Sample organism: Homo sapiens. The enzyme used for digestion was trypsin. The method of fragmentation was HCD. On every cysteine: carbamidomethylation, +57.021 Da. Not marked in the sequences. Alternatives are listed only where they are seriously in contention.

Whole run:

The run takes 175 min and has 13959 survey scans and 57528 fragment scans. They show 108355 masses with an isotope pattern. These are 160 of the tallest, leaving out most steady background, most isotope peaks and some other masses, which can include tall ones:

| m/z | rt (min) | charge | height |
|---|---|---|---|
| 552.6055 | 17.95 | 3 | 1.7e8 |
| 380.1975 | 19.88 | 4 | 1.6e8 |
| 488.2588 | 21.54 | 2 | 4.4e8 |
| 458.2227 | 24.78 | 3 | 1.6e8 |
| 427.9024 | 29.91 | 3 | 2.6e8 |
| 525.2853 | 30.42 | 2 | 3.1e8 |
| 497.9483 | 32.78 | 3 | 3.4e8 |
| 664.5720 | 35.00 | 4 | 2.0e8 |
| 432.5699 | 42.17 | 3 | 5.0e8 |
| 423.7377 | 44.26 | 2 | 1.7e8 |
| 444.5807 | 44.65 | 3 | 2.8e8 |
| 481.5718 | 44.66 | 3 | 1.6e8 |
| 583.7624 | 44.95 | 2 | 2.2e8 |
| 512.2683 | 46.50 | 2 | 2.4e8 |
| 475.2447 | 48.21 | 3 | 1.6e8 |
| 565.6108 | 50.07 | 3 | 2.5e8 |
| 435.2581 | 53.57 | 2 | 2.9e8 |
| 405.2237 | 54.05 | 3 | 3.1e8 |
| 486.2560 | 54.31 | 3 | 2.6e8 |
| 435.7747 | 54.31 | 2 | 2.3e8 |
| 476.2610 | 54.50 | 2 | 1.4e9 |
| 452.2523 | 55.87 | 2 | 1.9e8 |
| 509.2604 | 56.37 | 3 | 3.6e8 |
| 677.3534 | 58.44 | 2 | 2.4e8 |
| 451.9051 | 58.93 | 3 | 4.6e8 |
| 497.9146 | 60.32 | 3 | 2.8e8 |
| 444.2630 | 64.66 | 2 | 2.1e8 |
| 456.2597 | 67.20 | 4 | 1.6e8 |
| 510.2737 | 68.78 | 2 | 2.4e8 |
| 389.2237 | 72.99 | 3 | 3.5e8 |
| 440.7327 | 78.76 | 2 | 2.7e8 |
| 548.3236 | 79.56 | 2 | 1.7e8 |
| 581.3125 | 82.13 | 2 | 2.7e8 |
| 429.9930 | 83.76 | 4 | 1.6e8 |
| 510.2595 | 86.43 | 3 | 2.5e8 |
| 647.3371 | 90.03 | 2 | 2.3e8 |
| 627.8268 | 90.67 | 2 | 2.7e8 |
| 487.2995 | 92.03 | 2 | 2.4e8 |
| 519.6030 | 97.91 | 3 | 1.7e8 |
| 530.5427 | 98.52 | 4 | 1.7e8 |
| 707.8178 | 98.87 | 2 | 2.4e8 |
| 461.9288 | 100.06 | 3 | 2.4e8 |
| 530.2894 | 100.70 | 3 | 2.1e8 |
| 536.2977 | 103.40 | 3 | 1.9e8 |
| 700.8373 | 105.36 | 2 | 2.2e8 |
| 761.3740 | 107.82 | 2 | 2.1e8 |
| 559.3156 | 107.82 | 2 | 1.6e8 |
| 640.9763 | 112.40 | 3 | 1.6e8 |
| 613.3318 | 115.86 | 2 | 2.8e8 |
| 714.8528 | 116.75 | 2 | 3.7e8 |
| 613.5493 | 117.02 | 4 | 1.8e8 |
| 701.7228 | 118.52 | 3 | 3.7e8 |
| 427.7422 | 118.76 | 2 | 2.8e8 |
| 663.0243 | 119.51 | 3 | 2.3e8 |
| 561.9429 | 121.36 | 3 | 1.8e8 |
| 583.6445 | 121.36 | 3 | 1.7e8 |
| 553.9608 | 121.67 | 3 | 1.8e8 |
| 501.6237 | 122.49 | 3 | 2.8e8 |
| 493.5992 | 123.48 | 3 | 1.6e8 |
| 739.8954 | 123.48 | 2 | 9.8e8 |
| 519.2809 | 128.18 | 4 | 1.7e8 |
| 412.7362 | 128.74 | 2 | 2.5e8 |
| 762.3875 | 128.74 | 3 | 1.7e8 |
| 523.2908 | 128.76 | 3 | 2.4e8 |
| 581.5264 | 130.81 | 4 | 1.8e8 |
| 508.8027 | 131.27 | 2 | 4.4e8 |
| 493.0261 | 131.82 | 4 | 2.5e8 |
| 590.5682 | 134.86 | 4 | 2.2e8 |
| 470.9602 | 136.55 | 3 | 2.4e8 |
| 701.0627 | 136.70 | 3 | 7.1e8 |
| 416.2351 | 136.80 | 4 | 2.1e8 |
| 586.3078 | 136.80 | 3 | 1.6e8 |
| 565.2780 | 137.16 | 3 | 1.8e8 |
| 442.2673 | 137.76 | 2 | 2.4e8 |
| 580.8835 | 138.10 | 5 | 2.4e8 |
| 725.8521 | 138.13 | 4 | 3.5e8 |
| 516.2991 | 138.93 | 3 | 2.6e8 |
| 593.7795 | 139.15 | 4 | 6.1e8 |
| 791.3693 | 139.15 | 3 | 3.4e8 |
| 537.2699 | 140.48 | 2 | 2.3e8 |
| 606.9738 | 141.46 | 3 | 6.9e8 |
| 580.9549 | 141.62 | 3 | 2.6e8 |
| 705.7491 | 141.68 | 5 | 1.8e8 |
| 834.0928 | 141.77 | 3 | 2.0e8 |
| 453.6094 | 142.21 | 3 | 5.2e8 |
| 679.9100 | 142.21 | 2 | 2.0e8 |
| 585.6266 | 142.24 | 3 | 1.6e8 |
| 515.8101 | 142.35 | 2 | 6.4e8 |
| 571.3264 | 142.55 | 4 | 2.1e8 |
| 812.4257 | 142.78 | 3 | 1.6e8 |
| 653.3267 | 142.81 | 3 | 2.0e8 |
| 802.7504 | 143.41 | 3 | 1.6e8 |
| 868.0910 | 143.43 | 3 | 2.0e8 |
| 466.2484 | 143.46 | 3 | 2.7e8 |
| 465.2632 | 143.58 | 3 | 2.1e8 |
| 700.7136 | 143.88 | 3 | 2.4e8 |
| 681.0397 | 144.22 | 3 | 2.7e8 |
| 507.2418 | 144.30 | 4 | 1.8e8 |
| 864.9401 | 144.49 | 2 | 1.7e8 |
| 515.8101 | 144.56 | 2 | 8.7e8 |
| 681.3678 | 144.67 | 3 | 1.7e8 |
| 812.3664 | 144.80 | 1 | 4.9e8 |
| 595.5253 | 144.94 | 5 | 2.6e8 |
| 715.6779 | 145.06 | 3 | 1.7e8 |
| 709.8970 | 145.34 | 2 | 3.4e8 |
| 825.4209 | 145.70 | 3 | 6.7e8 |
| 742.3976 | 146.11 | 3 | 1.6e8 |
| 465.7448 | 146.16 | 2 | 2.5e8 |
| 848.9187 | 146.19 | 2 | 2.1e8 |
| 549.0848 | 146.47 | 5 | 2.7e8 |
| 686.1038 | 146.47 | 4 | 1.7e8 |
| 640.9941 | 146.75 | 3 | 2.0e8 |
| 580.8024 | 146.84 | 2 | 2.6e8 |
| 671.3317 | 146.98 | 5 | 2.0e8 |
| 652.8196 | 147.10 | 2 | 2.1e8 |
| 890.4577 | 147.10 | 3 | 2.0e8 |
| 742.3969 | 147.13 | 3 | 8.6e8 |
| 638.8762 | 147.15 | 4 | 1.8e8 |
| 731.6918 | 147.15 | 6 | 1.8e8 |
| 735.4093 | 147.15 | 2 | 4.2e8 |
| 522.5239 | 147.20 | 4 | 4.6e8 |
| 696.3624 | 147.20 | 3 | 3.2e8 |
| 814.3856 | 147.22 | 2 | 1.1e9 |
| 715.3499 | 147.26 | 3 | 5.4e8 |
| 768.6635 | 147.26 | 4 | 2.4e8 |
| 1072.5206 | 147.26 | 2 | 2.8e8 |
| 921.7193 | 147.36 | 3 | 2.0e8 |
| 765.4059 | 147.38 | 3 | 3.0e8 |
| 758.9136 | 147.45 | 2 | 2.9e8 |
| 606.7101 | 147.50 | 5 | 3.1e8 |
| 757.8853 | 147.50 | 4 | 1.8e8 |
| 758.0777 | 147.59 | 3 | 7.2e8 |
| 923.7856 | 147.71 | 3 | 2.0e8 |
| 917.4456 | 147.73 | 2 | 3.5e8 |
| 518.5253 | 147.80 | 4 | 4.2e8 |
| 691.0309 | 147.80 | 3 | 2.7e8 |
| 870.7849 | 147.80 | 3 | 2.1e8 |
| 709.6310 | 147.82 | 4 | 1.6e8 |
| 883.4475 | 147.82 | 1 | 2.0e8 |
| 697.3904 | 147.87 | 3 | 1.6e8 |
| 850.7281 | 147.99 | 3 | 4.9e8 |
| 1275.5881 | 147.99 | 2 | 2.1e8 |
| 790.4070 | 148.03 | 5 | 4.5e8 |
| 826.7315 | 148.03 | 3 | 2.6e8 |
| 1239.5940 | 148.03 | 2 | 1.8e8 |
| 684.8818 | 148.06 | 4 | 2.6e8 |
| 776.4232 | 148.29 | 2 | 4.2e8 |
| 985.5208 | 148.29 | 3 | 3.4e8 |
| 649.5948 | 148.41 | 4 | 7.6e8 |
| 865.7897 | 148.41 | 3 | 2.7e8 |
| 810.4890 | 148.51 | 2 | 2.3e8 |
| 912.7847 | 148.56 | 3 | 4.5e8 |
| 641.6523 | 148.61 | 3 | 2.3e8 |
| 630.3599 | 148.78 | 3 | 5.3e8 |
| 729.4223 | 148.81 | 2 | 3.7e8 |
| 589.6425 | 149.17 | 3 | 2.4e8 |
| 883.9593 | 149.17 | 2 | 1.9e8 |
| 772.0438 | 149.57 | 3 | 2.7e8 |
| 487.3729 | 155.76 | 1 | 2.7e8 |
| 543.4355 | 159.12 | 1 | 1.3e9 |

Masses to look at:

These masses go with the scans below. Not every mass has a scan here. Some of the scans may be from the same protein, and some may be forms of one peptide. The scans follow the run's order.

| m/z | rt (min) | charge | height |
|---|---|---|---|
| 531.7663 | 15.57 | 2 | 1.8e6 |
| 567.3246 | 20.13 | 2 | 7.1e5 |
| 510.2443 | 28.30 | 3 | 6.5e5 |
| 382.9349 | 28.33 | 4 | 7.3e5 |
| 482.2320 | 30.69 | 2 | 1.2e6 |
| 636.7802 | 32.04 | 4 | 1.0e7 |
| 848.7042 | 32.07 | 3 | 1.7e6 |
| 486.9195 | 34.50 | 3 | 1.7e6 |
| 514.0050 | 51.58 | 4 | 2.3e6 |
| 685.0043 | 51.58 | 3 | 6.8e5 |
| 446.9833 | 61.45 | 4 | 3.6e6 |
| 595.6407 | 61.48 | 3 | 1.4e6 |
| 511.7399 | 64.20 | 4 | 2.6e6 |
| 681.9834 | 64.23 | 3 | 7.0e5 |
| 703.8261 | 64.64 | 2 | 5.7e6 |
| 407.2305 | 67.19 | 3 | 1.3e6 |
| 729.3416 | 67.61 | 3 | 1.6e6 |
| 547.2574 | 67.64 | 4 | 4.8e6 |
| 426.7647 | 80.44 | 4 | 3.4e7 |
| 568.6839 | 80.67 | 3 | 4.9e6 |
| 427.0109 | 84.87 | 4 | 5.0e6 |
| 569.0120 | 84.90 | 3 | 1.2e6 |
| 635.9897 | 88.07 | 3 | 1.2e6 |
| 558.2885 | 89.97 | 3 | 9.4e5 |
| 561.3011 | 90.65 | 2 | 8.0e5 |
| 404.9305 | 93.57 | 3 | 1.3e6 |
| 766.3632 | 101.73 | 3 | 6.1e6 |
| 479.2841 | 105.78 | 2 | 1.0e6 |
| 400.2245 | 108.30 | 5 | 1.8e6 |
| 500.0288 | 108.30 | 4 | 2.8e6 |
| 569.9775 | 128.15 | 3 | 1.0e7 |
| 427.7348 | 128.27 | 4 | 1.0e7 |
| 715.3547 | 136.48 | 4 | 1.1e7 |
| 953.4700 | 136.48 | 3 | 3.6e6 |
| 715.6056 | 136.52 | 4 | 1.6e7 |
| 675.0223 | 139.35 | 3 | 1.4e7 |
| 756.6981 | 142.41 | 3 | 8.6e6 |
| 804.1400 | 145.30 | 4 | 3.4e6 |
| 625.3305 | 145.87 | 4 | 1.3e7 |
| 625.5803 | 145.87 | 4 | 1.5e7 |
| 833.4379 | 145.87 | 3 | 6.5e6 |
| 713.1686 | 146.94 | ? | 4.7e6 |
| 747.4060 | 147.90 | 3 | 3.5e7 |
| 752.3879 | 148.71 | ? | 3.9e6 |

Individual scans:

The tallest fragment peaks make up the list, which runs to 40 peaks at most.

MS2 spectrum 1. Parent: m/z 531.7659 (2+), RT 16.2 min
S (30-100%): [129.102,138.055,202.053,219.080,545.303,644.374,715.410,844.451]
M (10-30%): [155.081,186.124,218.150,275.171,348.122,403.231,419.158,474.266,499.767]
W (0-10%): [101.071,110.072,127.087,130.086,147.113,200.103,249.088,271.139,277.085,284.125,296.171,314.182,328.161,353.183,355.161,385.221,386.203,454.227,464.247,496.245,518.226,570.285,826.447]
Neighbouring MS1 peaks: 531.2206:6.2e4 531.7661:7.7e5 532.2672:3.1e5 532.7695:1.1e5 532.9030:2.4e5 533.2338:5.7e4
Peptide: AM(ox)EAVAAQGKA
Confidence: high, 99%
Interpreted peaks:
  101.071 Q immonium
  155.081 b2-CH4SO
  186.124 int(GK)
  200.103 int(AQ)
  218.150 y2
  219.080 b2
  249.088 int(M(ox)E-CO)
  271.139 int(AAQ)
  275.171 y3
  277.085 int(M(ox)E)
  284.125 b3-CH4SO
  314.182 int(QGK)
  328.161 int(AAQG)
  348.122 b3
  355.161 b4-CH4SO
  385.221 y4-H2O
  386.203 y4-NH3
  403.231 y4
  419.158 b4
  454.227 b5-CH4SO
  464.247 y10-CH4SO++
  474.266 y5
  496.245 y10++
  499.767 prec-CH4SO++
  518.226 b5
  545.303 y6
  644.374 y7
  715.410 y8
  826.447 y9-H2O
  844.451 y9

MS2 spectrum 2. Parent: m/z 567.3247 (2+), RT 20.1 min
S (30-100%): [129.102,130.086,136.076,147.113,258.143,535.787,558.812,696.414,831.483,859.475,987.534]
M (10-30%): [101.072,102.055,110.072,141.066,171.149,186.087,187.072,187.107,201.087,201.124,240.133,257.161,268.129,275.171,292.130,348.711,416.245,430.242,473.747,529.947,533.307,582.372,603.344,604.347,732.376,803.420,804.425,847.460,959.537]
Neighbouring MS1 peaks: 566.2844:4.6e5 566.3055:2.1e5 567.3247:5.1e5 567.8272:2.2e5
Peptide: VVRNLNYQK
Confidence: high, 98%
Interpreted peaks:
  101.072 Q immonium
  129.102 y1-H2O
  130.086 y1-NH3
  136.076 Y immonium
  147.113 y1
  171.149 a2
  257.161 y2-H2O
  258.143 y2-NH3
  268.129 y4-NH3++
  275.171 y2
  292.130 int(YQ)
  348.711 b6++
  430.242 b7++
  558.812 prec-NH3++
  582.372 b5
  696.414 b6
  831.483 a7
  859.475 b7
  959.537 a8
  987.534 b8

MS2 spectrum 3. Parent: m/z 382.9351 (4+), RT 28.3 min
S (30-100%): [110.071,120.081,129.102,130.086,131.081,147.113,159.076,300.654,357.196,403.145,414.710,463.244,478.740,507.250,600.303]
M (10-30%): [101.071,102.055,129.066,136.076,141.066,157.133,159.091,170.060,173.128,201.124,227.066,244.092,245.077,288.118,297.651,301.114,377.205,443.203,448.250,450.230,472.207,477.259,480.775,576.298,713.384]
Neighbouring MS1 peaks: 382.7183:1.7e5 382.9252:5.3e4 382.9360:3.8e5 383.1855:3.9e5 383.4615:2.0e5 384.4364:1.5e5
Peptide: SAEDLGGADLHCRK
Confidence: high, 99%
Interpreted peaks:
  101.071 int(GA-CO)
  102.055 E immonium
  110.071 H immonium
  129.066 int(GA)
  129.102 y1-H2O
  130.086 y1-NH3
  131.081 a2
  141.066 b2-H2O
  147.113 y1
  159.076 b2
  227.066 int(ED-H2O)
  244.092 int(GAD)
  245.077 int(ED)
  288.118 b3
  300.654 y4++
  301.114 int(GGAD)
  357.196 y5++
  403.145 b4
  414.710 y6++
  450.230 y7++
  463.244 y3
  478.740 y8++
  507.250 y9++
  600.303 y4
  713.384 y5

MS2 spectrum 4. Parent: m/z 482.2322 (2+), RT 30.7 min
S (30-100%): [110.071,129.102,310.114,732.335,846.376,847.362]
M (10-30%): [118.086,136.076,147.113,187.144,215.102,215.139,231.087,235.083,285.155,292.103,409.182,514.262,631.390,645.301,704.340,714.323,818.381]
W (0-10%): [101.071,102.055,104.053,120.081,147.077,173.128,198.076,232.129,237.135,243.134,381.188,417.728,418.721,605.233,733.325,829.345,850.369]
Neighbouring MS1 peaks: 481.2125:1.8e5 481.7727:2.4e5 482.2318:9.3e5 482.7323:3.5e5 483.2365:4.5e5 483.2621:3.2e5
Peptide: AACASASINV
Confidence: low, 40%
Interpreted peaks:
  118.086 y1
  215.102 y2-NH3
  232.129 y2
  704.340 a8
  714.323 b8-H2O
  732.335 b8
  818.381 a9
  829.345 b9-NH3
  846.376 b9

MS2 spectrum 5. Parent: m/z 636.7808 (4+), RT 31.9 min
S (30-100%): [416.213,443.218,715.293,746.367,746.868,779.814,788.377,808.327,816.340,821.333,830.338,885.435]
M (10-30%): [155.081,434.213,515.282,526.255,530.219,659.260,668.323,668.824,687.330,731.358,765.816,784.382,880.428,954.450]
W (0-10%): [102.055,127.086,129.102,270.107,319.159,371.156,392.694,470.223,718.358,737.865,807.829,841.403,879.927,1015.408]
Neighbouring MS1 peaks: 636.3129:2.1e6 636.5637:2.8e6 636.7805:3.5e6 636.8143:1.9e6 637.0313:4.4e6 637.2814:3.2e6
Peptide: REEDEPEERSGDETPGSEVPGDK
Confidence: fairly high, 90%
Interpreted peaks:
  102.055 E immonium
  127.086 int(PG-CO)
  129.102 y1-H2O
  155.081 int(PG)
  270.107 int(PGD)
  319.159 y3
  371.156 int(PGSE)
  416.213 y4
  434.213 y9-H2O++
  443.218 y9++
  470.223 int(PGSEV)
  515.282 y5
  530.219 b4
  659.260 b5
  715.293 b12++
  731.358 y7
  779.814 b13++
  788.377 y8
  821.333 b14-H2O++
  830.338 b14++
  885.435 y9
  1015.408 b18++

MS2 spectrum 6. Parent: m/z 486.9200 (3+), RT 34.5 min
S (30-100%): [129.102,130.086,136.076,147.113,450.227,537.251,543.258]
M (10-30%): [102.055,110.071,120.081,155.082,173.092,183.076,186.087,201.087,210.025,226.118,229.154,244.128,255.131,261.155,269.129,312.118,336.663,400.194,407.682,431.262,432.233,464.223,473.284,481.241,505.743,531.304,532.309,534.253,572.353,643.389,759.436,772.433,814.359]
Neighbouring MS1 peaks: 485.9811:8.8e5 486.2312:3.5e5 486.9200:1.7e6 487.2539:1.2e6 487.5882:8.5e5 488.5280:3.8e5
Peptide: NERHYGGLTGLNK
Confidence: high, 99%
Interpreted peaks:
  102.055 E immonium
  110.071 H immonium
  129.102 y1-H2O
  130.086 y1-NH3
  136.076 Y immonium
  147.113 y1
  244.128 y2-NH3
  261.155 y2
  269.129 b4++
  400.194 b3
  407.682 b7++
  431.262 y4
  464.223 b8++
  481.241 prec-NH3+++
  505.743 b9-H2O++
  532.309 y5
  534.253 b10-H2O++
  537.251 b4
  543.258 b10++
  759.436 y8
  814.359 b7

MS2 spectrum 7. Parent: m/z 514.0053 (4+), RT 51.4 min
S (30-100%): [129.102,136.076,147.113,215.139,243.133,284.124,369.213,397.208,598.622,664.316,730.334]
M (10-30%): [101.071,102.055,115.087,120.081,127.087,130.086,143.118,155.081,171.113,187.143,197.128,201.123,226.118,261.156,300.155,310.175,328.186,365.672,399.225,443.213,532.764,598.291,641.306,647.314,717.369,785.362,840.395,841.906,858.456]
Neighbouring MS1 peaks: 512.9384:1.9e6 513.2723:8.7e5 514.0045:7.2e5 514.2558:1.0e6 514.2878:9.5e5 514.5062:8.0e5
Peptide: LEQLYNRYKDPQDENK
Confidence: fairly high, 90%
Interpreted peaks:
  101.071 Q immonium
  102.055 E immonium
  129.102 y1-H2O
  130.086 y1-NH3
  136.076 Y immonium
  147.113 y1
  215.139 a2
  243.133 b2
  261.156 y2
  365.672 y6++
  598.291 b14+++
  598.622 b14+++ iso1
  647.314 y15+++
  730.334 y6
  785.362 y12++
  841.906 y13++

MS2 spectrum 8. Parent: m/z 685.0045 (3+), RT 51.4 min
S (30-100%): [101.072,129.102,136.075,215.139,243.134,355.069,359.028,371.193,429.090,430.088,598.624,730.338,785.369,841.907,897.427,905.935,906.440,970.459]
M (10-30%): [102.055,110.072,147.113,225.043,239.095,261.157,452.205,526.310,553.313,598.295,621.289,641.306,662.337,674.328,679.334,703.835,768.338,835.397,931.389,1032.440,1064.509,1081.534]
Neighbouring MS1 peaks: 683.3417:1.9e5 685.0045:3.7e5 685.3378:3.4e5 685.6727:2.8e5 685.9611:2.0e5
The same neutral mass as scan 7, in a different charge state and at about the same time. The peaks in common include that scan's b2, y1, y2, y6, y12++ and y13++.
Peptide: LEQLYNRYKDPQDENK
Confidence: high, 99%
Interpreted peaks:
  101.072 Q immonium
  102.055 E immonium
  129.102 y1-H2O
  136.075 Y immonium
  147.113 y1
  215.139 a2
  243.134 b2
  261.157 y2
  371.193 b3
  662.337 b10++
  679.334 prec-NH3+++
  703.835 y11++
  730.338 y6
  785.369 y12++
  841.907 y13++
  897.427 y14-NH3++
  905.935 y14++
  906.440 y14++ iso1
  970.459 y15++

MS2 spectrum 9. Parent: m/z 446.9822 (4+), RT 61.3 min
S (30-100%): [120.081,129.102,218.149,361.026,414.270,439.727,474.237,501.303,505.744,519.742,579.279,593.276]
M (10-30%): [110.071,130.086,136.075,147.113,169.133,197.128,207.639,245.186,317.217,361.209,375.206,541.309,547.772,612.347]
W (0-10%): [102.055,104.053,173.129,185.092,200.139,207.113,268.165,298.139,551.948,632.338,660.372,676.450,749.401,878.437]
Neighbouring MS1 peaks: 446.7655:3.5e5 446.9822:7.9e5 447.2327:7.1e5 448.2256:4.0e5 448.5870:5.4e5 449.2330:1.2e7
Peptide: LVRGDAHECFVSPVAK
Confidence: high, 99%
Interpreted peaks:
  102.055 E immonium
  110.071 H immonium
  120.081 F immonium
  129.102 y1-H2O
  130.086 y1-NH3
  147.113 y1
  169.133 int(PV-CO)
  185.092 int(SP)
  197.128 int(PV)
  200.139 y2-H2O
  207.639 y4++
  218.149 y2
  268.165 int(PVA)
  317.217 y3
  375.206 b7++
  414.270 y4
  439.727 b8++
  501.303 y5
  519.742 b9++
  541.309 b5
  593.276 b10++
  612.347 b6
  749.401 b7

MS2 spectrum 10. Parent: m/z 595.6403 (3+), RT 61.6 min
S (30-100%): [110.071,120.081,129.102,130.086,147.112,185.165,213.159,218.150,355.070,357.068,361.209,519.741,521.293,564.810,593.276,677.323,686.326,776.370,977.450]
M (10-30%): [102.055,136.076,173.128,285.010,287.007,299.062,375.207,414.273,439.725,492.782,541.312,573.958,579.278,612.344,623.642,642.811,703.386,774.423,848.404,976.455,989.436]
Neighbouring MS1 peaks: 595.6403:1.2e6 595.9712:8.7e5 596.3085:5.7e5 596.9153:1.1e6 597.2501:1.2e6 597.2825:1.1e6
Same neutral mass as scan 9, at another charge and at about the same time. Shared peaks include scan 9's b6, b7++, b8++, b9++, b10++, y1, y2 and y4.
Peptide: LVRGDAHECFVSPVAK
Confidence: high, 99%
Interpreted peaks:
  102.055 E immonium
  110.071 H immonium
  120.081 F immonium
  129.102 y1-H2O
  130.086 y1-NH3
  147.112 y1
  185.165 a2
  213.159 b2
  218.150 y2
  375.207 b7++
  414.273 y4
  439.725 b8++
  519.741 b9++
  541.312 b5
  593.276 b10++
  612.344 b6
  642.811 b11++
  677.323 b12-H2O++
  686.326 b12++

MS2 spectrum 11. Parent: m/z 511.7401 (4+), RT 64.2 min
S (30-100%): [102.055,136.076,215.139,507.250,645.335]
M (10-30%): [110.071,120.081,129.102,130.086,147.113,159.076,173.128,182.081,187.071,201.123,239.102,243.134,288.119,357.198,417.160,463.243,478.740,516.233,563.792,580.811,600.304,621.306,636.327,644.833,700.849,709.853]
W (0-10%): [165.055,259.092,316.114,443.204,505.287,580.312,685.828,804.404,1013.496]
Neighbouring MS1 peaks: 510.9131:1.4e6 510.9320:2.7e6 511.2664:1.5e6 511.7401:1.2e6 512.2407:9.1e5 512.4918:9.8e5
Relative to scan 3, the neutral mass is about 515.22 Da heavier. The peaks in common include scan 3's y1, y3, y4, y5++, y8++ and y9++.
Peptide: TGEEVSAEDLGGADLHCRK
Confidence: high, 99%
Interpreted peaks:
  102.055 E immonium
  110.071 H immonium
  129.102 y1-H2O
  130.086 y1-NH3
  147.113 y1
  159.076 b2
  187.071 int(GE)
  259.092 int(EE)
  288.119 b3
  316.114 int(GEE)
  357.198 y5++
  417.160 b4
  463.243 y3
  478.740 y8++
  507.250 y9++
  516.233 b5
  563.792 y10++
  600.304 y4
  621.306 y11++
  685.828 y12++
  1013.496 y9

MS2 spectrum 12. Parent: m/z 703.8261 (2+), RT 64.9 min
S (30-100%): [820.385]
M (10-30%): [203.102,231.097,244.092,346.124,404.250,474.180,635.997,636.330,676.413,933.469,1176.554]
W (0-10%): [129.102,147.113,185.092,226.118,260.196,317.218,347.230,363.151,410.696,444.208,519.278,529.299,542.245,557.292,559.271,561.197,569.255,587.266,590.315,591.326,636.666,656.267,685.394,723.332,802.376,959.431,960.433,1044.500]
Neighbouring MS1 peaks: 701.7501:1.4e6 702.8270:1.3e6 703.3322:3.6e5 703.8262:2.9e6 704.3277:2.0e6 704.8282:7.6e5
Peptide: TEDQLPSCESLK
Confidence: high, 99%
Interpreted peaks:
  129.102 y1-H2O
  147.113 y1
  185.092 int(PS)
  203.102 a2
  231.097 b2
  244.092 int(DQ)
  260.196 y2
  346.124 b3
  347.230 y3
  410.696 y7++
  474.180 b4
  559.271 a5
  561.197 int(PSCES)
  569.255 b5-H2O
  587.266 b5
  723.332 y6
  802.376 y7-H2O
  820.385 y7
  933.469 y8
  1044.500 y9-NH3
  1176.554 y10

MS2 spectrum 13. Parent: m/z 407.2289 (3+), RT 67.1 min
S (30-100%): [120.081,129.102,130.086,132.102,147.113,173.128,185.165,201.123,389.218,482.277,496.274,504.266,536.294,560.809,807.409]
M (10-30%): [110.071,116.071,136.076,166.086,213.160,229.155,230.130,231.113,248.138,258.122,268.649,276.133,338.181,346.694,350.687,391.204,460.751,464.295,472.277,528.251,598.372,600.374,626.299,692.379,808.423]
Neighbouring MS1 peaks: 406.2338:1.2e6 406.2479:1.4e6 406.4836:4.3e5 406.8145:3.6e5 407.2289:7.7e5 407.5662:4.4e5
Peptide: VLSIDQRNFK
Confidence: high, 99%
Interpreted peaks:
  120.081 F immonium
  129.102 y1-H2O
  130.086 y1-NH3
  147.113 y1
  185.165 a2
  213.160 b2
  338.181 y5-NH3++
  346.694 y5++
  460.751 y7++
  504.266 y8++
  560.809 y9++
  692.379 y5
  807.409 y6

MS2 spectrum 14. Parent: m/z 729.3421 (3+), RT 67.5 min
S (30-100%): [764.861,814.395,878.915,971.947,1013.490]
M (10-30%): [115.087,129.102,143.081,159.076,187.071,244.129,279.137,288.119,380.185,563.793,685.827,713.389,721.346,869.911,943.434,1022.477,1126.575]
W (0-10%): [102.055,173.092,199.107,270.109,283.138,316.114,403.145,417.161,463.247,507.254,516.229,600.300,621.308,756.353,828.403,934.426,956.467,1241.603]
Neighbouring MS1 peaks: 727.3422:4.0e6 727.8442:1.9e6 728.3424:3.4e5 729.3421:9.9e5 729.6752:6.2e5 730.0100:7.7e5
Compared with scan 11, this peptide measures about 142.07 Da heavier. The peaks in common include scan 11's y3, y4, y9, y9++, y10++, y11++ and y12++.
Peptide: AATGEEVSAEDLGGADLHCRK
Confidence: high, 99%
Interpreted peaks:
  102.055 E immonium
  115.087 a2
  129.102 y1-H2O
  143.081 b2
  159.076 int(TG)
  173.092 int(AT)
  187.071 int(GE)
  244.129 b3
  270.109 int(TGE-H2O)
  283.138 b4-H2O
  288.119 int(TGE)
  316.114 int(GEE)
  403.145 int(SAED)
  417.161 int(TGEE)
  463.247 y3
  507.254 y9++
  563.793 y10++
  600.300 y4
  621.308 y11++
  685.827 y12++
  713.389 y5
  721.346 y13++
  756.353 y14-NH3++
  764.861 y14++
  814.395 y15++
  828.403 y6
  869.911 y16-H2O++
  878.915 y16++
  934.426 y17-H2O++
  943.434 y17++
  956.467 y8
  971.947 y18++
  1013.490 y9
  1022.477 y19++
  1126.575 y10
  1241.603 y11

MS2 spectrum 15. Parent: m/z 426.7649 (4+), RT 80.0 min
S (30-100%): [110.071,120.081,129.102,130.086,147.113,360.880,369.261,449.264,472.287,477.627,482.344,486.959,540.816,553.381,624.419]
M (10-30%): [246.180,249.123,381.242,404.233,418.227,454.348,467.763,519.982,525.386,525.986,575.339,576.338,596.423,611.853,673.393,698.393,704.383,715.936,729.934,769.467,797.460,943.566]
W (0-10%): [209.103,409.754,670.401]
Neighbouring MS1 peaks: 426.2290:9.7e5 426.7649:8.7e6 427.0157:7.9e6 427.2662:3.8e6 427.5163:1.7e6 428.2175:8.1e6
Peptide: RVLIAAHGNSLRGIVK
Confidence: high, 99%
Interpreted peaks:
  110.071 H immonium
  120.081 b2-NH3++
  129.102 y1-H2O
  130.086 y1-NH3
  147.113 y1
  209.103 int(AH)
  246.180 y2
  360.880 y10+++
  369.261 b3
  381.242 b7++
  409.754 b8++
  449.264 b13+++
  454.348 a4
  472.287 y9++
  482.344 b4
  486.959 b14+++
  519.982 b15+++
  525.386 a5
  540.816 y10++
  553.381 b5
  576.338 y11++
  596.423 a6
  611.853 y12++
  624.419 b6
  673.393 b13++
  715.936 y14-H2O++
  729.934 b14++
  943.566 y9

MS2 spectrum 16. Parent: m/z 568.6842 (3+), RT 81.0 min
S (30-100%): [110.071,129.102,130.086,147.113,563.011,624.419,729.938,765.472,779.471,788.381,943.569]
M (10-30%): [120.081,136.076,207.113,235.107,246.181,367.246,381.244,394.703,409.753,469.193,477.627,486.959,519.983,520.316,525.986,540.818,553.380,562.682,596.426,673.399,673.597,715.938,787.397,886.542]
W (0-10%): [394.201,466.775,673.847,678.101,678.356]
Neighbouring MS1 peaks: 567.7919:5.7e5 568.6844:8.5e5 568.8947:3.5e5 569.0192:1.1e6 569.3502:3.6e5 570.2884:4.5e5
Same neutral mass as scan 15, in a different charge state. The peaks in common include that scan's b7++, b8++, b13++, b14++, y1, y2, y9 and y10++.
Peptide: RVLIAAHGNSLRGIVK
Confidence: high, 99%
Interpreted peaks:
  110.071 H immonium
  120.081 b2-NH3++
  129.102 y1-H2O
  130.086 y1-NH3
  147.113 y1
  246.181 y2
  381.244 b7++
  409.753 b8++
  466.775 b9++
  540.818 y10++
  553.380 b5
  562.682 prec-H2O+++
  563.011 prec-NH3+++
  596.426 a6
  624.419 b6
  673.399 b13++
  715.938 y14-H2O++
  729.938 b14++
  765.472 y15-H2O++
  779.471 b15++
  886.542 y8
  943.569 y9

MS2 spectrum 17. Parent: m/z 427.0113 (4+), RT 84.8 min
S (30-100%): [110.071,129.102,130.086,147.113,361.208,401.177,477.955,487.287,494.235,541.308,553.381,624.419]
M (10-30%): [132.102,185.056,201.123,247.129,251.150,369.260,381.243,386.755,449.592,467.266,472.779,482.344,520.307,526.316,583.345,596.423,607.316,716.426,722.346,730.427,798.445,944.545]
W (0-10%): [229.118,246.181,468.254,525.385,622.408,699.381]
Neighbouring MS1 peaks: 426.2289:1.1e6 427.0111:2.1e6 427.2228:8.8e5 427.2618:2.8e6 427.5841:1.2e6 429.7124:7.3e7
Compared with scan 16, this peptide measures about 0.99 Da heavier. Shared peaks include scan 16's b5, b6, b7++, y1 and y2. Shifted by that mass, divided by the ion's charge: scan 16's b9++ to 467.266, b14++ to 730.427, y9 to 944.545, y10++ to 541.308.
Peptide: RVLIAAHGN(deam)SLRGIVK
Confidence: high, 98%
Interpreted peaks:
  110.071 H immonium
  129.102 y1-H2O
  130.086 y1-NH3
  147.113 y1
  201.123 int(SL)
  246.181 y2
  361.208 y10+++
  369.260 b3
  381.243 b7++
  386.755 y7++
  449.592 b13+++
  467.266 b9++
  472.779 y9++
  482.344 b4
  487.287 b14+++
  520.307 b15+++
  525.385 a5
  541.308 y10++
  553.381 b5
  596.423 a6
  624.419 b6
  716.426 y14-H2O++
  730.427 b14++
  944.545 y9

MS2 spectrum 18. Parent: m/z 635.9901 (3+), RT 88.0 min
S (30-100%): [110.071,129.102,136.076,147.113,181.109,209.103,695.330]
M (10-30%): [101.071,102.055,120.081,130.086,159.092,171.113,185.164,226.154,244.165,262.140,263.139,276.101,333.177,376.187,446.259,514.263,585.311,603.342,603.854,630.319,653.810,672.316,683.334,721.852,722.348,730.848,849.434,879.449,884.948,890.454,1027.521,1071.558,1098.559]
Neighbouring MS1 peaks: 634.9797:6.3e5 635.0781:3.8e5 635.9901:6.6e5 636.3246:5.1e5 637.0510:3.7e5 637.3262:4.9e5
Peptide: HAGPFANIAHGNSSVLADK
Confidence: high, 99%
Interpreted peaks:
  110.071 H immonium
  120.081 F immonium
  129.102 y1-H2O
  130.086 y1-NH3
  147.113 y1
  181.109 a2
  209.103 b2
  262.140 y2
  333.177 y3
  446.259 y4
  514.263 y10++
  630.319 prec-NH3+++
  672.316 b14-H2O++
  695.330 b7
  721.852 b15-H2O++
  722.348 b15-NH3++
  730.848 b15++
  849.434 y17++
  879.449 b9
  884.948 y18++
  890.454 y9
  1027.521 y10
  1098.559 y11

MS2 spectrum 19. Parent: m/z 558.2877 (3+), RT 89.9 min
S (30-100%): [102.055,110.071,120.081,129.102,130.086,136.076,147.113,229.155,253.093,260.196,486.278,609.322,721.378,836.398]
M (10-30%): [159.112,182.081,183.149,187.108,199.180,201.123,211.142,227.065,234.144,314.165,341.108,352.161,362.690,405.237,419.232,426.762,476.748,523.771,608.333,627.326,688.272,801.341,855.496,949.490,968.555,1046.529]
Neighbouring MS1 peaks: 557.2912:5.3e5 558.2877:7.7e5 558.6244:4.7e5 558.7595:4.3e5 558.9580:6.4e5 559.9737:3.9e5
Peptide: HDVKFPLDSTGSELK
Confidence: high, 99%
Interpreted peaks:
  102.055 E immonium
  110.071 H immonium
  120.081 F immonium
  129.102 y1-H2O
  130.086 y1-NH3
  147.113 y1
  183.149 int(PL-CO)
  211.142 int(PL)
  253.093 b2
  260.196 y2
  314.165 b5++
  352.161 b3
  362.690 b6++
  419.232 b7++
  476.748 b8++
  523.771 y10++
  627.326 b5
  721.378 y7
  836.398 y8
  949.490 y9
  1046.529 y10

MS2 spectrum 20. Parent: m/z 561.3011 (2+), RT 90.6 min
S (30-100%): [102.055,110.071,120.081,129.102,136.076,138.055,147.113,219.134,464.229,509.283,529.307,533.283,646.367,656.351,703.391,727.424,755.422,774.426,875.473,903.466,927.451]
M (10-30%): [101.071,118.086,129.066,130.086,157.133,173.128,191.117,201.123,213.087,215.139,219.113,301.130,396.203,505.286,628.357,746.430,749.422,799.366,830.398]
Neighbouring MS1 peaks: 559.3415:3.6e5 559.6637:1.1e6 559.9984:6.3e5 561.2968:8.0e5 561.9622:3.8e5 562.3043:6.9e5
Peptide: RYNVLGAETV
Confidence: high, 99%
Interpreted peaks:
  102.055 E immonium
  118.086 y1
  136.076 Y immonium
  201.123 y2-H2O
  219.134 y2
  505.286 a4
  533.283 b4
  628.357 b5-H2O
  646.367 b5
  703.391 b6
  746.430 a7
  774.426 b7
  875.473 a8
  903.466 b8

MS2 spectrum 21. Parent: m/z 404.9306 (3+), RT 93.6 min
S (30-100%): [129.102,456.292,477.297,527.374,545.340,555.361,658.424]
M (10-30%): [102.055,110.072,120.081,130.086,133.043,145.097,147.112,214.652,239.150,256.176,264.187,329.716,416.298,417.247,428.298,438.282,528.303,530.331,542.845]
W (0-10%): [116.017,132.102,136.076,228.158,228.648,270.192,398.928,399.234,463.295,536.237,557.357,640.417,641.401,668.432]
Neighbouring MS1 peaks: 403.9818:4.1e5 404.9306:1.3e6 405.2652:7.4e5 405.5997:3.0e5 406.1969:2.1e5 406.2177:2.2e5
Peptide: VRLSVLERLK
Confidence: high, 99%
Interpreted peaks:
  102.055 E immonium
  120.081 b2-NH3++
  129.102 y1-H2O
  130.086 y1-NH3
  147.112 y1
  228.648 b4++
  239.150 b2-NH3
  256.176 b2
  270.192 int(RL)
  329.716 y5++
  398.928 prec-H2O+++
  399.234 int(LER)
  416.298 y3
  428.298 a4
  438.282 b4-H2O
  456.292 b4
  477.297 b8++
  545.340 y4
  555.361 b5
  557.357 y9++
  640.417 y5-H2O
  641.401 y5-NH3
  658.424 y5

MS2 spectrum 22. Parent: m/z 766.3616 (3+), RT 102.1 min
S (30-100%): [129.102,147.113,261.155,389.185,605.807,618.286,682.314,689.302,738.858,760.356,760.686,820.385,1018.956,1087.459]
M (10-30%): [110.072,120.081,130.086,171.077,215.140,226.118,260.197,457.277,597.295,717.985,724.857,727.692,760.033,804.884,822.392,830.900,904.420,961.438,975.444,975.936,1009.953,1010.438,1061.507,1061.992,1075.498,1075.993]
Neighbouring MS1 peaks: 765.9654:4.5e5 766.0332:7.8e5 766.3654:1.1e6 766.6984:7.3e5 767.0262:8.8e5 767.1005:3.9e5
Peptide: DRRYADLTEDQLPSCESLK with an M+1 precursor
Confidence: fairly high, 90%
Interpreted peaks:
  129.102 y1-H2O
  130.086 y1-NH3
  147.113 y1
  215.140 int(LT)
  260.197 y2
  389.185 b6++
  618.286 b10++
  682.314 b11++
  727.692 y18+++
  738.858 b12++
  760.033 prec-H2O+++
  820.385 y7
  822.392 b14-NH3++
  830.900 b14++
  975.444 b16++
  1009.953 b17-H2O++
  1010.438 b17-NH3++
  1018.956 b17++
  1075.498 b18++
  1075.993 b18++ iso1

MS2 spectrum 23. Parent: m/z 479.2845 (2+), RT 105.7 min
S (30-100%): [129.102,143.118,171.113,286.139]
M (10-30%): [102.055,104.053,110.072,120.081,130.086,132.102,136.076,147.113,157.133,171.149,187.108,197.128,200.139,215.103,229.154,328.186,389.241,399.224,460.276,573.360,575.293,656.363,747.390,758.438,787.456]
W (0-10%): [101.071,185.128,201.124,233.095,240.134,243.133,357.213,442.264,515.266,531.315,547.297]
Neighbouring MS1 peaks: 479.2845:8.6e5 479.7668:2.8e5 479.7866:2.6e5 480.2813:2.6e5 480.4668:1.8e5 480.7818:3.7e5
Peptide: AVDVLAKEI
Confidence: high, 99%
Interpreted peaks:
  102.055 E immonium
  132.102 y1
  143.118 a2
  171.113 b2
  243.133 y2-H2O
  286.139 b3
  328.186 int(DVL)
  389.241 y3
  399.224 int(DVLA)
  442.264 y4-H2O
  460.276 y4
  573.360 y5
  787.456 y7

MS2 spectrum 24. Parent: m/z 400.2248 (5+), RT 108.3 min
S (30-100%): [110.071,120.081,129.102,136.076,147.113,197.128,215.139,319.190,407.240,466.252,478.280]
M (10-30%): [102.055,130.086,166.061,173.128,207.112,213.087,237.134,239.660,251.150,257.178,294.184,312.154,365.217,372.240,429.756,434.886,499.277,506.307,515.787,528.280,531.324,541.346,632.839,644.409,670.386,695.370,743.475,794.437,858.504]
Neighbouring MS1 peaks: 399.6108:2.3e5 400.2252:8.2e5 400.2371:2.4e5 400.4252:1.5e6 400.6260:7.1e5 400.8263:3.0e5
Peptide: VIHGVINSFVHVEQYKK
Confidence: high, 99%
Interpreted peaks:
  102.055 E immonium
  110.071 H immonium
  120.081 F immonium
  129.102 y1-H2O
  130.086 y1-NH3
  136.076 Y immonium
  147.113 y1
  407.240 b4
  466.252 y7++
  506.307 b5
  515.787 y8++
  632.839 y10++
  695.370 y5
  794.437 y6
Likely co-fragmented peptide: ELPDVLERVK (3+), giving y4 531.324, y5 644.409, y6 743.475, y7 858.504

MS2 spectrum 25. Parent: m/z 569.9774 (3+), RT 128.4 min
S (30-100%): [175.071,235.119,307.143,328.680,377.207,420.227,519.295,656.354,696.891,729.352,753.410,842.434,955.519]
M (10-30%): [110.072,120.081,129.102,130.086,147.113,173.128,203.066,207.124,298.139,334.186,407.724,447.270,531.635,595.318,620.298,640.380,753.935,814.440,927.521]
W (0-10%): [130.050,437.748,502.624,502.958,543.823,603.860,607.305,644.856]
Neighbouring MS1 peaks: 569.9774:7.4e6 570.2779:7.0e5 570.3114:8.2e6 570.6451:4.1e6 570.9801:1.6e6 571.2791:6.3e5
Peptide: DSLADRALLPHVLCK
Confidence: high, 99%
Interpreted peaks:
  110.072 H immonium
  129.102 y1-H2O
  130.086 y1-NH3
  147.113 y1
  175.071 a2
  203.066 b2
  207.124 int(PH-CO)
  235.119 int(PH)
  298.139 b3-H2O
  307.143 y2
  328.680 y5++
  334.186 int(PHV)
  377.207 y6++
  420.227 y3
  447.270 int(LPHV)
  502.624 y13+++
  502.958 y13+++ iso1
  519.295 y4
  531.635 y14+++
  595.318 b11++
  603.860 y10++
  607.305 int(PHVLC)
  644.856 b12++
  656.354 y5
  696.891 y12++
  729.352 b7
  753.410 y6
  814.440 a8
  842.434 b8
  927.521 a9
  955.519 b9

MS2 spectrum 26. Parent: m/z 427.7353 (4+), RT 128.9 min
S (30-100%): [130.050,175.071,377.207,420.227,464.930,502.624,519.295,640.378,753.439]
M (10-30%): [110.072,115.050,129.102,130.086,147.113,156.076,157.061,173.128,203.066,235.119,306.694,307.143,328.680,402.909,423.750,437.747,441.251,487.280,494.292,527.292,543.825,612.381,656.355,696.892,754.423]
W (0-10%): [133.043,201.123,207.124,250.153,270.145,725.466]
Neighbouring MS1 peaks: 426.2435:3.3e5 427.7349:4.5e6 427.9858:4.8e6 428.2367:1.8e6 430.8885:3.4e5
The same neutral mass as scan 25, in a different charge state and at about the same time. The peaks in common include scan 25's y2, y3, y4, y5, y5++, y6++, y12++ and y13+++.
Peptide: DSLADRALLPHVLCK
Confidence: high, 99%
Interpreted peaks:
  110.072 H immonium
  129.102 y1-H2O
  130.086 y1-NH3
  133.043 C(cam) immonium
  147.113 y1
  173.128 int(SL-CO)
  175.071 a2
  201.123 int(SL)
  203.066 b2
  207.124 int(PH-CO)
  235.119 int(PH)
  307.143 y2
  328.680 y5++
  377.207 y6++
  402.909 y10+++
  420.227 y3
  441.251 y11+++
  464.930 y12+++
  502.624 y13+++
  519.295 y4
  656.355 y5
  696.892 y12++
  753.439 y13++

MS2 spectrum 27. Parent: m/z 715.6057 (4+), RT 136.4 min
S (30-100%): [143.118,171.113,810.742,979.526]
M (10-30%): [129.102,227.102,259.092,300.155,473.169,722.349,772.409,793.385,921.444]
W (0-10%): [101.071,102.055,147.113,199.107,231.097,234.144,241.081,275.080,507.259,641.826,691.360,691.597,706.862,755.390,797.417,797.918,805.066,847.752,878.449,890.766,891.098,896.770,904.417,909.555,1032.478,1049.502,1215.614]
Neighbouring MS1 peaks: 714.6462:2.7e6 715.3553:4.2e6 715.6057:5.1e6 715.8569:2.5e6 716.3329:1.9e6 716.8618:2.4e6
Peptide: GLEEPEMDPKSRDLLVQQASQCLSK with an M+1 precursor
Confidence: fairly high, 90%
Interpreted peaks:
  101.071 Q immonium
  102.055 E immonium
  129.102 y1-H2O
  143.118 a2
  147.113 y1
  171.113 b2
  199.107 int(EP-CO)
  227.102 int(EP)
  231.097 int(EE-CO)
  234.144 y2
  241.081 int(EE-H2O)
  259.092 int(EE)
  300.155 b3
  473.169 int(PEMD)
  507.259 y4
  722.349 y6
  793.385 y7
  810.742 y21+++
  896.770 y23+++
  904.417 y8-NH3
  921.444 y8
  979.526 y17++
  1032.478 y9-NH3
  1049.502 y9
  1215.614 y21++

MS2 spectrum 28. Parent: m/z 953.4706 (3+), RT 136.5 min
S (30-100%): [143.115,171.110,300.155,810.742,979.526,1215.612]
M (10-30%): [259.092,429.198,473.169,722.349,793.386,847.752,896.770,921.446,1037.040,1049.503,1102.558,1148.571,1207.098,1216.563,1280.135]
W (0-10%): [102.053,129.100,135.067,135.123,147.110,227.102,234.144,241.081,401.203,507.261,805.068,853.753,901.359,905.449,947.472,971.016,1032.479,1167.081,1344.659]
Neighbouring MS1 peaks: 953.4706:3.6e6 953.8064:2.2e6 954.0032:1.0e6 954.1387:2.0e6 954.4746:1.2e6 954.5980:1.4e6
Peptide: GLEEPEMDPKSRDLLVQQASQCLSK
Confidence: high, 99%
Interpreted peaks:
  143.115 a2
  147.110 y1
  171.110 b2
  227.102 int(EP)
  234.144 y2
  241.081 int(EE-H2O)
  259.092 int(EE)
  300.155 b3
  401.203 a4
  429.198 b4
  473.169 int(PEMD)
  507.261 y4
  722.349 y6
  793.386 y7
  853.753 y22+++
  896.770 y23+++
  901.359 b8
  905.449 b16++
  921.446 y8
  947.472 prec-H2O+++
  971.016 y17-NH3++
  979.526 y17++
  1032.479 y9-NH3
  1037.040 y18++
  1049.503 y9
  1102.558 y19++
  1148.571 y10
  1167.081 y20++
  1207.098 y21-NH3++
  1215.612 y21++
  1280.135 y22++
  1344.659 y23++

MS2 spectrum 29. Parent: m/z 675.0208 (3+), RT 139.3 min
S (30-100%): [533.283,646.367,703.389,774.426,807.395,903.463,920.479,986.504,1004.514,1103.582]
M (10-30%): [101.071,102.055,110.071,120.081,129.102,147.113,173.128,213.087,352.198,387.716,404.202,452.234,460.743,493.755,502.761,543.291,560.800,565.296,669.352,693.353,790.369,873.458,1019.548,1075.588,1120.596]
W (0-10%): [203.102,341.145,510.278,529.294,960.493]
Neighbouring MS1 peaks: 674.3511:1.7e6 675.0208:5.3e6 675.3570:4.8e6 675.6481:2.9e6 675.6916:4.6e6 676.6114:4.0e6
Against scan 20, the neutral mass is about 901.45 Da heavier. Shared peaks include scan 20's b4, b5, b6, b7 and b8. Shifted by that mass: scan 20's y1 to 1019.548 (y8 here), y2 to 1120.596 (y9 here).
Peptide: RYNVLGAETVLNQMRMK
Confidence: high, 99%
Interpreted peaks:
  101.071 Q immonium
  102.055 E immonium
  129.102 y1-H2O
  147.113 y1
  352.198 b6++
  387.716 b7++
  404.202 y6++
  452.234 b8++
  460.743 y7++
  493.755 b9-H2O++
  502.761 b9++
  510.278 y8++
  533.283 b4
  543.291 b10-H2O++
  560.800 y9++
  565.296 y4
  646.367 b5
  669.352 prec-NH3+++
  693.353 y5
  703.389 b6
  774.426 b7
  790.369 y6-NH3
  807.395 y6
  873.458 b15++
  903.463 b8
  920.479 y7
  986.504 b9-H2O
  1004.514 b9
  1019.548 y8
  1075.588 a10
  1103.582 b10
  1120.596 y9

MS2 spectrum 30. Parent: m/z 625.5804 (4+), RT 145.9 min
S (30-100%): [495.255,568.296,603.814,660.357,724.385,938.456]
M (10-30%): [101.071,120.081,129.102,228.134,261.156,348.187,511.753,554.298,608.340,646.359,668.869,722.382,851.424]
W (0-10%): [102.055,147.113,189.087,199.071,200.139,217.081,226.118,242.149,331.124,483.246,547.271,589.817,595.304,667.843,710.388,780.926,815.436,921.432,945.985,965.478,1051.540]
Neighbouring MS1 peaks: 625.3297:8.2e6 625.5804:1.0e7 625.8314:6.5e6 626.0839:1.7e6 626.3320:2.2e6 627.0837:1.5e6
Peptide: INEDTRVHGLALQISENLFSNK with an M+1 precursor
Confidence: high, 99%
Interpreted peaks:
  101.071 Q immonium
  102.055 E immonium
  120.081 F immonium
  129.102 y1-H2O
  147.113 y1
  189.087 int(DT-CO)
  199.071 int(DT-H2O)
  200.139 a2
  217.081 int(DT)
  228.134 b2
  242.149 int(LQ)
  261.156 y2
  331.124 int(SEN)
  348.187 y3
  483.246 b8++
  495.255 y4
  511.753 b9++
  568.296 b10++
  595.304 b11-NH3++
  603.814 b11++
  608.340 y5
  660.357 b12++
  722.382 y6
  724.385 b13++
  780.926 b14++
  815.436 b15-H2O++
  851.424 y7
  921.432 y8-NH3
  938.456 y8
  945.985 b17++
  965.478 b8
  1051.540 y9

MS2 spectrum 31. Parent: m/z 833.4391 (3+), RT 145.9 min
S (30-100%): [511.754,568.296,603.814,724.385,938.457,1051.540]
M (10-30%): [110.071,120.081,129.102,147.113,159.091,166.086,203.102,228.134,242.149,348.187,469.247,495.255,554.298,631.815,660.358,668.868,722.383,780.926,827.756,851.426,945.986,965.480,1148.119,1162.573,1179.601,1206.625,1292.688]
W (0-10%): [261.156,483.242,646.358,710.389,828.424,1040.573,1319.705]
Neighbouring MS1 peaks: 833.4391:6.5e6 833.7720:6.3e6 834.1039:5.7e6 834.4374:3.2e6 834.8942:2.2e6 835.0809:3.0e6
Peptide: INEDTRVHGLALQISENLFSNK
Confidence: high, 99%
Interpreted peaks:
  110.071 H immonium
  120.081 F immonium
  129.102 y1-H2O
  147.113 y1
  166.086 y3-NH3++
  228.134 b2
  242.149 int(LQ)
  261.156 y2
  348.187 y3
  483.242 b8++
  495.255 y4
  511.754 b9++
  568.296 b10++
  603.814 b11++
  660.358 b12++
  722.383 y6
  724.385 b13++
  780.926 b14++
  827.756 prec-NH3+++
  828.424 b7
  851.426 y7
  938.457 y8
  945.986 b17++
  965.480 b8
  1051.540 y9
  1162.573 y10-NH3
  1179.601 y10
  1206.625 b11
  1292.688 y11
  1319.705 b12

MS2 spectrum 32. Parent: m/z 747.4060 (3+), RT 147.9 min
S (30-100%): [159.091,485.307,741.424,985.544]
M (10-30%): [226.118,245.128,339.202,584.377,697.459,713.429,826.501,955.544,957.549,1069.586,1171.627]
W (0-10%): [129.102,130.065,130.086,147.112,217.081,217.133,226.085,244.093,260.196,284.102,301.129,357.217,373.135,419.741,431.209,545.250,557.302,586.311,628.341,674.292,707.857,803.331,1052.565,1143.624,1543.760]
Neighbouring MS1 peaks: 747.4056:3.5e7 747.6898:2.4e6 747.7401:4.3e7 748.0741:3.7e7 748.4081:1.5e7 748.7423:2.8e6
Peptide: DTIARALPFWNEEIVPQIK
Confidence: high, 99%
Interpreted peaks:
  129.102 y1-H2O
  130.086 y1-NH3
  147.112 y1
  159.091 W immonium
  217.081 b2
  217.133 int(PF-CO)
  226.118 int(PQ)
  244.093 int(NE)
  245.128 int(PF)
  260.196 y2
  301.129 int(WN)
  339.202 int(PQI)
  373.135 int(NEE)
  419.741 b8++
  431.209 int(PFW)
  485.307 y4
  545.250 int(PFWN)
  557.302 b5
  584.377 y5
  586.311 b10++
  628.341 b6
  674.292 int(PFWNE)
  697.459 y6
  707.857 b12++
  713.429 a7
  741.424 b7
  803.331 int(PFWNEE)
  826.501 y7
  955.544 y8
  957.549 a9
  985.544 b9
  1052.565 y9-NH3
  1069.586 y9
  1143.624 a10
  1171.627 b10
  1543.760 b13

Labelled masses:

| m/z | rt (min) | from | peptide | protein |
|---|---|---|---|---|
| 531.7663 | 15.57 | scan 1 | AM(ox)EAVAAQGKA | PGAM1 (or a close relative) |
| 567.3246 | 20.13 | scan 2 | VVRNLNYQK | MCCC2 |
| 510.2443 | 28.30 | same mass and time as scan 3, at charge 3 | SAEDLGGADLHCRK | MCCC2 |
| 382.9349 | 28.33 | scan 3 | SAEDLGGADLHCRK | MCCC2 |
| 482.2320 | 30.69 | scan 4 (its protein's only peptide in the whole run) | AACASASINV (only a guess) | ODC1, if the peptide is right (rests on one peptide) |
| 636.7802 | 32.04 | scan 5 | REEDEPEERSGDETPGSEVPGDK | HNRNPUL2 |
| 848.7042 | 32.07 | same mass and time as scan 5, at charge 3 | REEDEPEERSGDETPGSEVPGDK | HNRNPUL2 |
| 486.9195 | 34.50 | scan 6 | NERHYGGLTGLNK | PGAM1 (or a close relative) |
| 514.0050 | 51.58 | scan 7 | LEQLYNRYKDPQDENK | DCUN1D1 |
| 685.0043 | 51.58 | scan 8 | LEQLYNRYKDPQDENK | DCUN1D1 |
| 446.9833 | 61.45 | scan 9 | LVRGDAHECFVSPVAK | MTHFD1L |
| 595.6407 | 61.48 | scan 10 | LVRGDAHECFVSPVAK | MTHFD1L |
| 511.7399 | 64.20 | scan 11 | TGEEVSAEDLGGADLHCRK | MCCC2 |
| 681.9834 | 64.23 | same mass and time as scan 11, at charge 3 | TGEEVSAEDLGGADLHCRK | MCCC2 |
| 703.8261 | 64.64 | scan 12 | TEDQLPSCESLK | PGAM1 |
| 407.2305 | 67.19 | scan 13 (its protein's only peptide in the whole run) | VLSIDQRNFK | ZBTB8OS (rests on one peptide) |
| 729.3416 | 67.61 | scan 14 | AATGEEVSAEDLGGADLHCRK | MCCC2 |
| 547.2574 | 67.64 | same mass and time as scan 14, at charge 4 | AATGEEVSAEDLGGADLHCRK | MCCC2 |
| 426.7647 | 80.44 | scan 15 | RVLIAAHGNSLRGIVK | PGAM1 (or a close relative) |
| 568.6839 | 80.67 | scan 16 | RVLIAAHGNSLRGIVK | PGAM1 (or a close relative) |
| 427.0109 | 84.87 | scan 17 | RVLIAAHGN(deam)SLRGIVK | PGAM1 (or a close relative) |
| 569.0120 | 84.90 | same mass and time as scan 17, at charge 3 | RVLIAAHGN(deam)SLRGIVK | PGAM1 (or a close relative) |
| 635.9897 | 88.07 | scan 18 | HAGPFANIAHGNSSVLADK | MTHFD1L |
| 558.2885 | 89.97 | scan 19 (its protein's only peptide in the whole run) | HDVKFPLDSTGSELK | UBFD1 (rests on one peptide) |
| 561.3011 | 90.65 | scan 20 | RYNVLGAETV | HNRNPUL2 |
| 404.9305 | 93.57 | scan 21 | VRLSVLERLK | MTHFD1L |
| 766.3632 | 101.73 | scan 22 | DRRYADLTEDQLPSCESLK with an M+1 precursor | PGAM1 |
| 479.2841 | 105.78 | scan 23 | AVDVLAKEI | MTHFD1L |
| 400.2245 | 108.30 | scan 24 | VIHGVINSFVHVEQYKK | CUL2 |
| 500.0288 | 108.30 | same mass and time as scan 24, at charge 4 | VIHGVINSFVHVEQYKK | CUL2 |
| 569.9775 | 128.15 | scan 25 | DSLADRALLPHVLCK | HNRNPUL2 |
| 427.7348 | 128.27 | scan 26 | DSLADRALLPHVLCK | HNRNPUL2 |
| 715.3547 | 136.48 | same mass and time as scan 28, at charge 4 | GLEEPEMDPKSRDLLVQQASQCLSK | HNRNPUL2 |
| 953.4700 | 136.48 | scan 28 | GLEEPEMDPKSRDLLVQQASQCLSK | HNRNPUL2 |
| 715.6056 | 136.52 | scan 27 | GLEEPEMDPKSRDLLVQQASQCLSK with an M+1 precursor | HNRNPUL2 |
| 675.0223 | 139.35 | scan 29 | RYNVLGAETVLNQMRMK | HNRNPUL2 |
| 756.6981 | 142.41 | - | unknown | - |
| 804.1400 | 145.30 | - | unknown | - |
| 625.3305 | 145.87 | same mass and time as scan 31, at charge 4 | INEDTRVHGLALQISENLFSNK | MTHFD1L |
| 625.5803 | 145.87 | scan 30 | INEDTRVHGLALQISENLFSNK with an M+1 precursor | MTHFD1L |
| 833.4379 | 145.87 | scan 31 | INEDTRVHGLALQISENLFSNK | MTHFD1L |
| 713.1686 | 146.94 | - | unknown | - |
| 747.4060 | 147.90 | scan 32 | DTIARALPFWNEEIVPQIK | PGAM1 (or a close relative) |
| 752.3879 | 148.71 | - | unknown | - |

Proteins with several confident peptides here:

- Scans 1, 6, 12, 15, 16, 17, 22 and 32: 6 peptides of Phosphoglycerate mutase 1 (PGAM1, P18669). These scans cover residues 88-100, 139-176, 180-195 and 242-252 of its 254 residues. 4 of the peptides could also come from a close relative.
- Scans 2, 3, 11 and 14: 4 peptides of Methylcrotonoyl-CoA carboxylase beta chain, mitochondrial (MCCC2, Q9HCC0). These scans cover residues 249-269 and 290-298 of its 563 residues.
- Scans 5, 20, 25, 26, 27, 28 and 29: 5 peptides of Heterogeneous nuclear ribonucleoprotein U-like protein 2 (HNRNPUL2, Q1KMD3). These scans cover residues 152-174, 392-406 and 480-521 of its 747 residues.
- Scans 9, 10, 18, 21, 23, 30 and 31: 5 peptides of Monofunctional C1-tetrahydrofolate synthase, mitochondrial (MTHFD1L, Q6UB35). These scans cover residues 147-168, 190-205, 373-381, 398-407 and 678-696 of its 978 residues.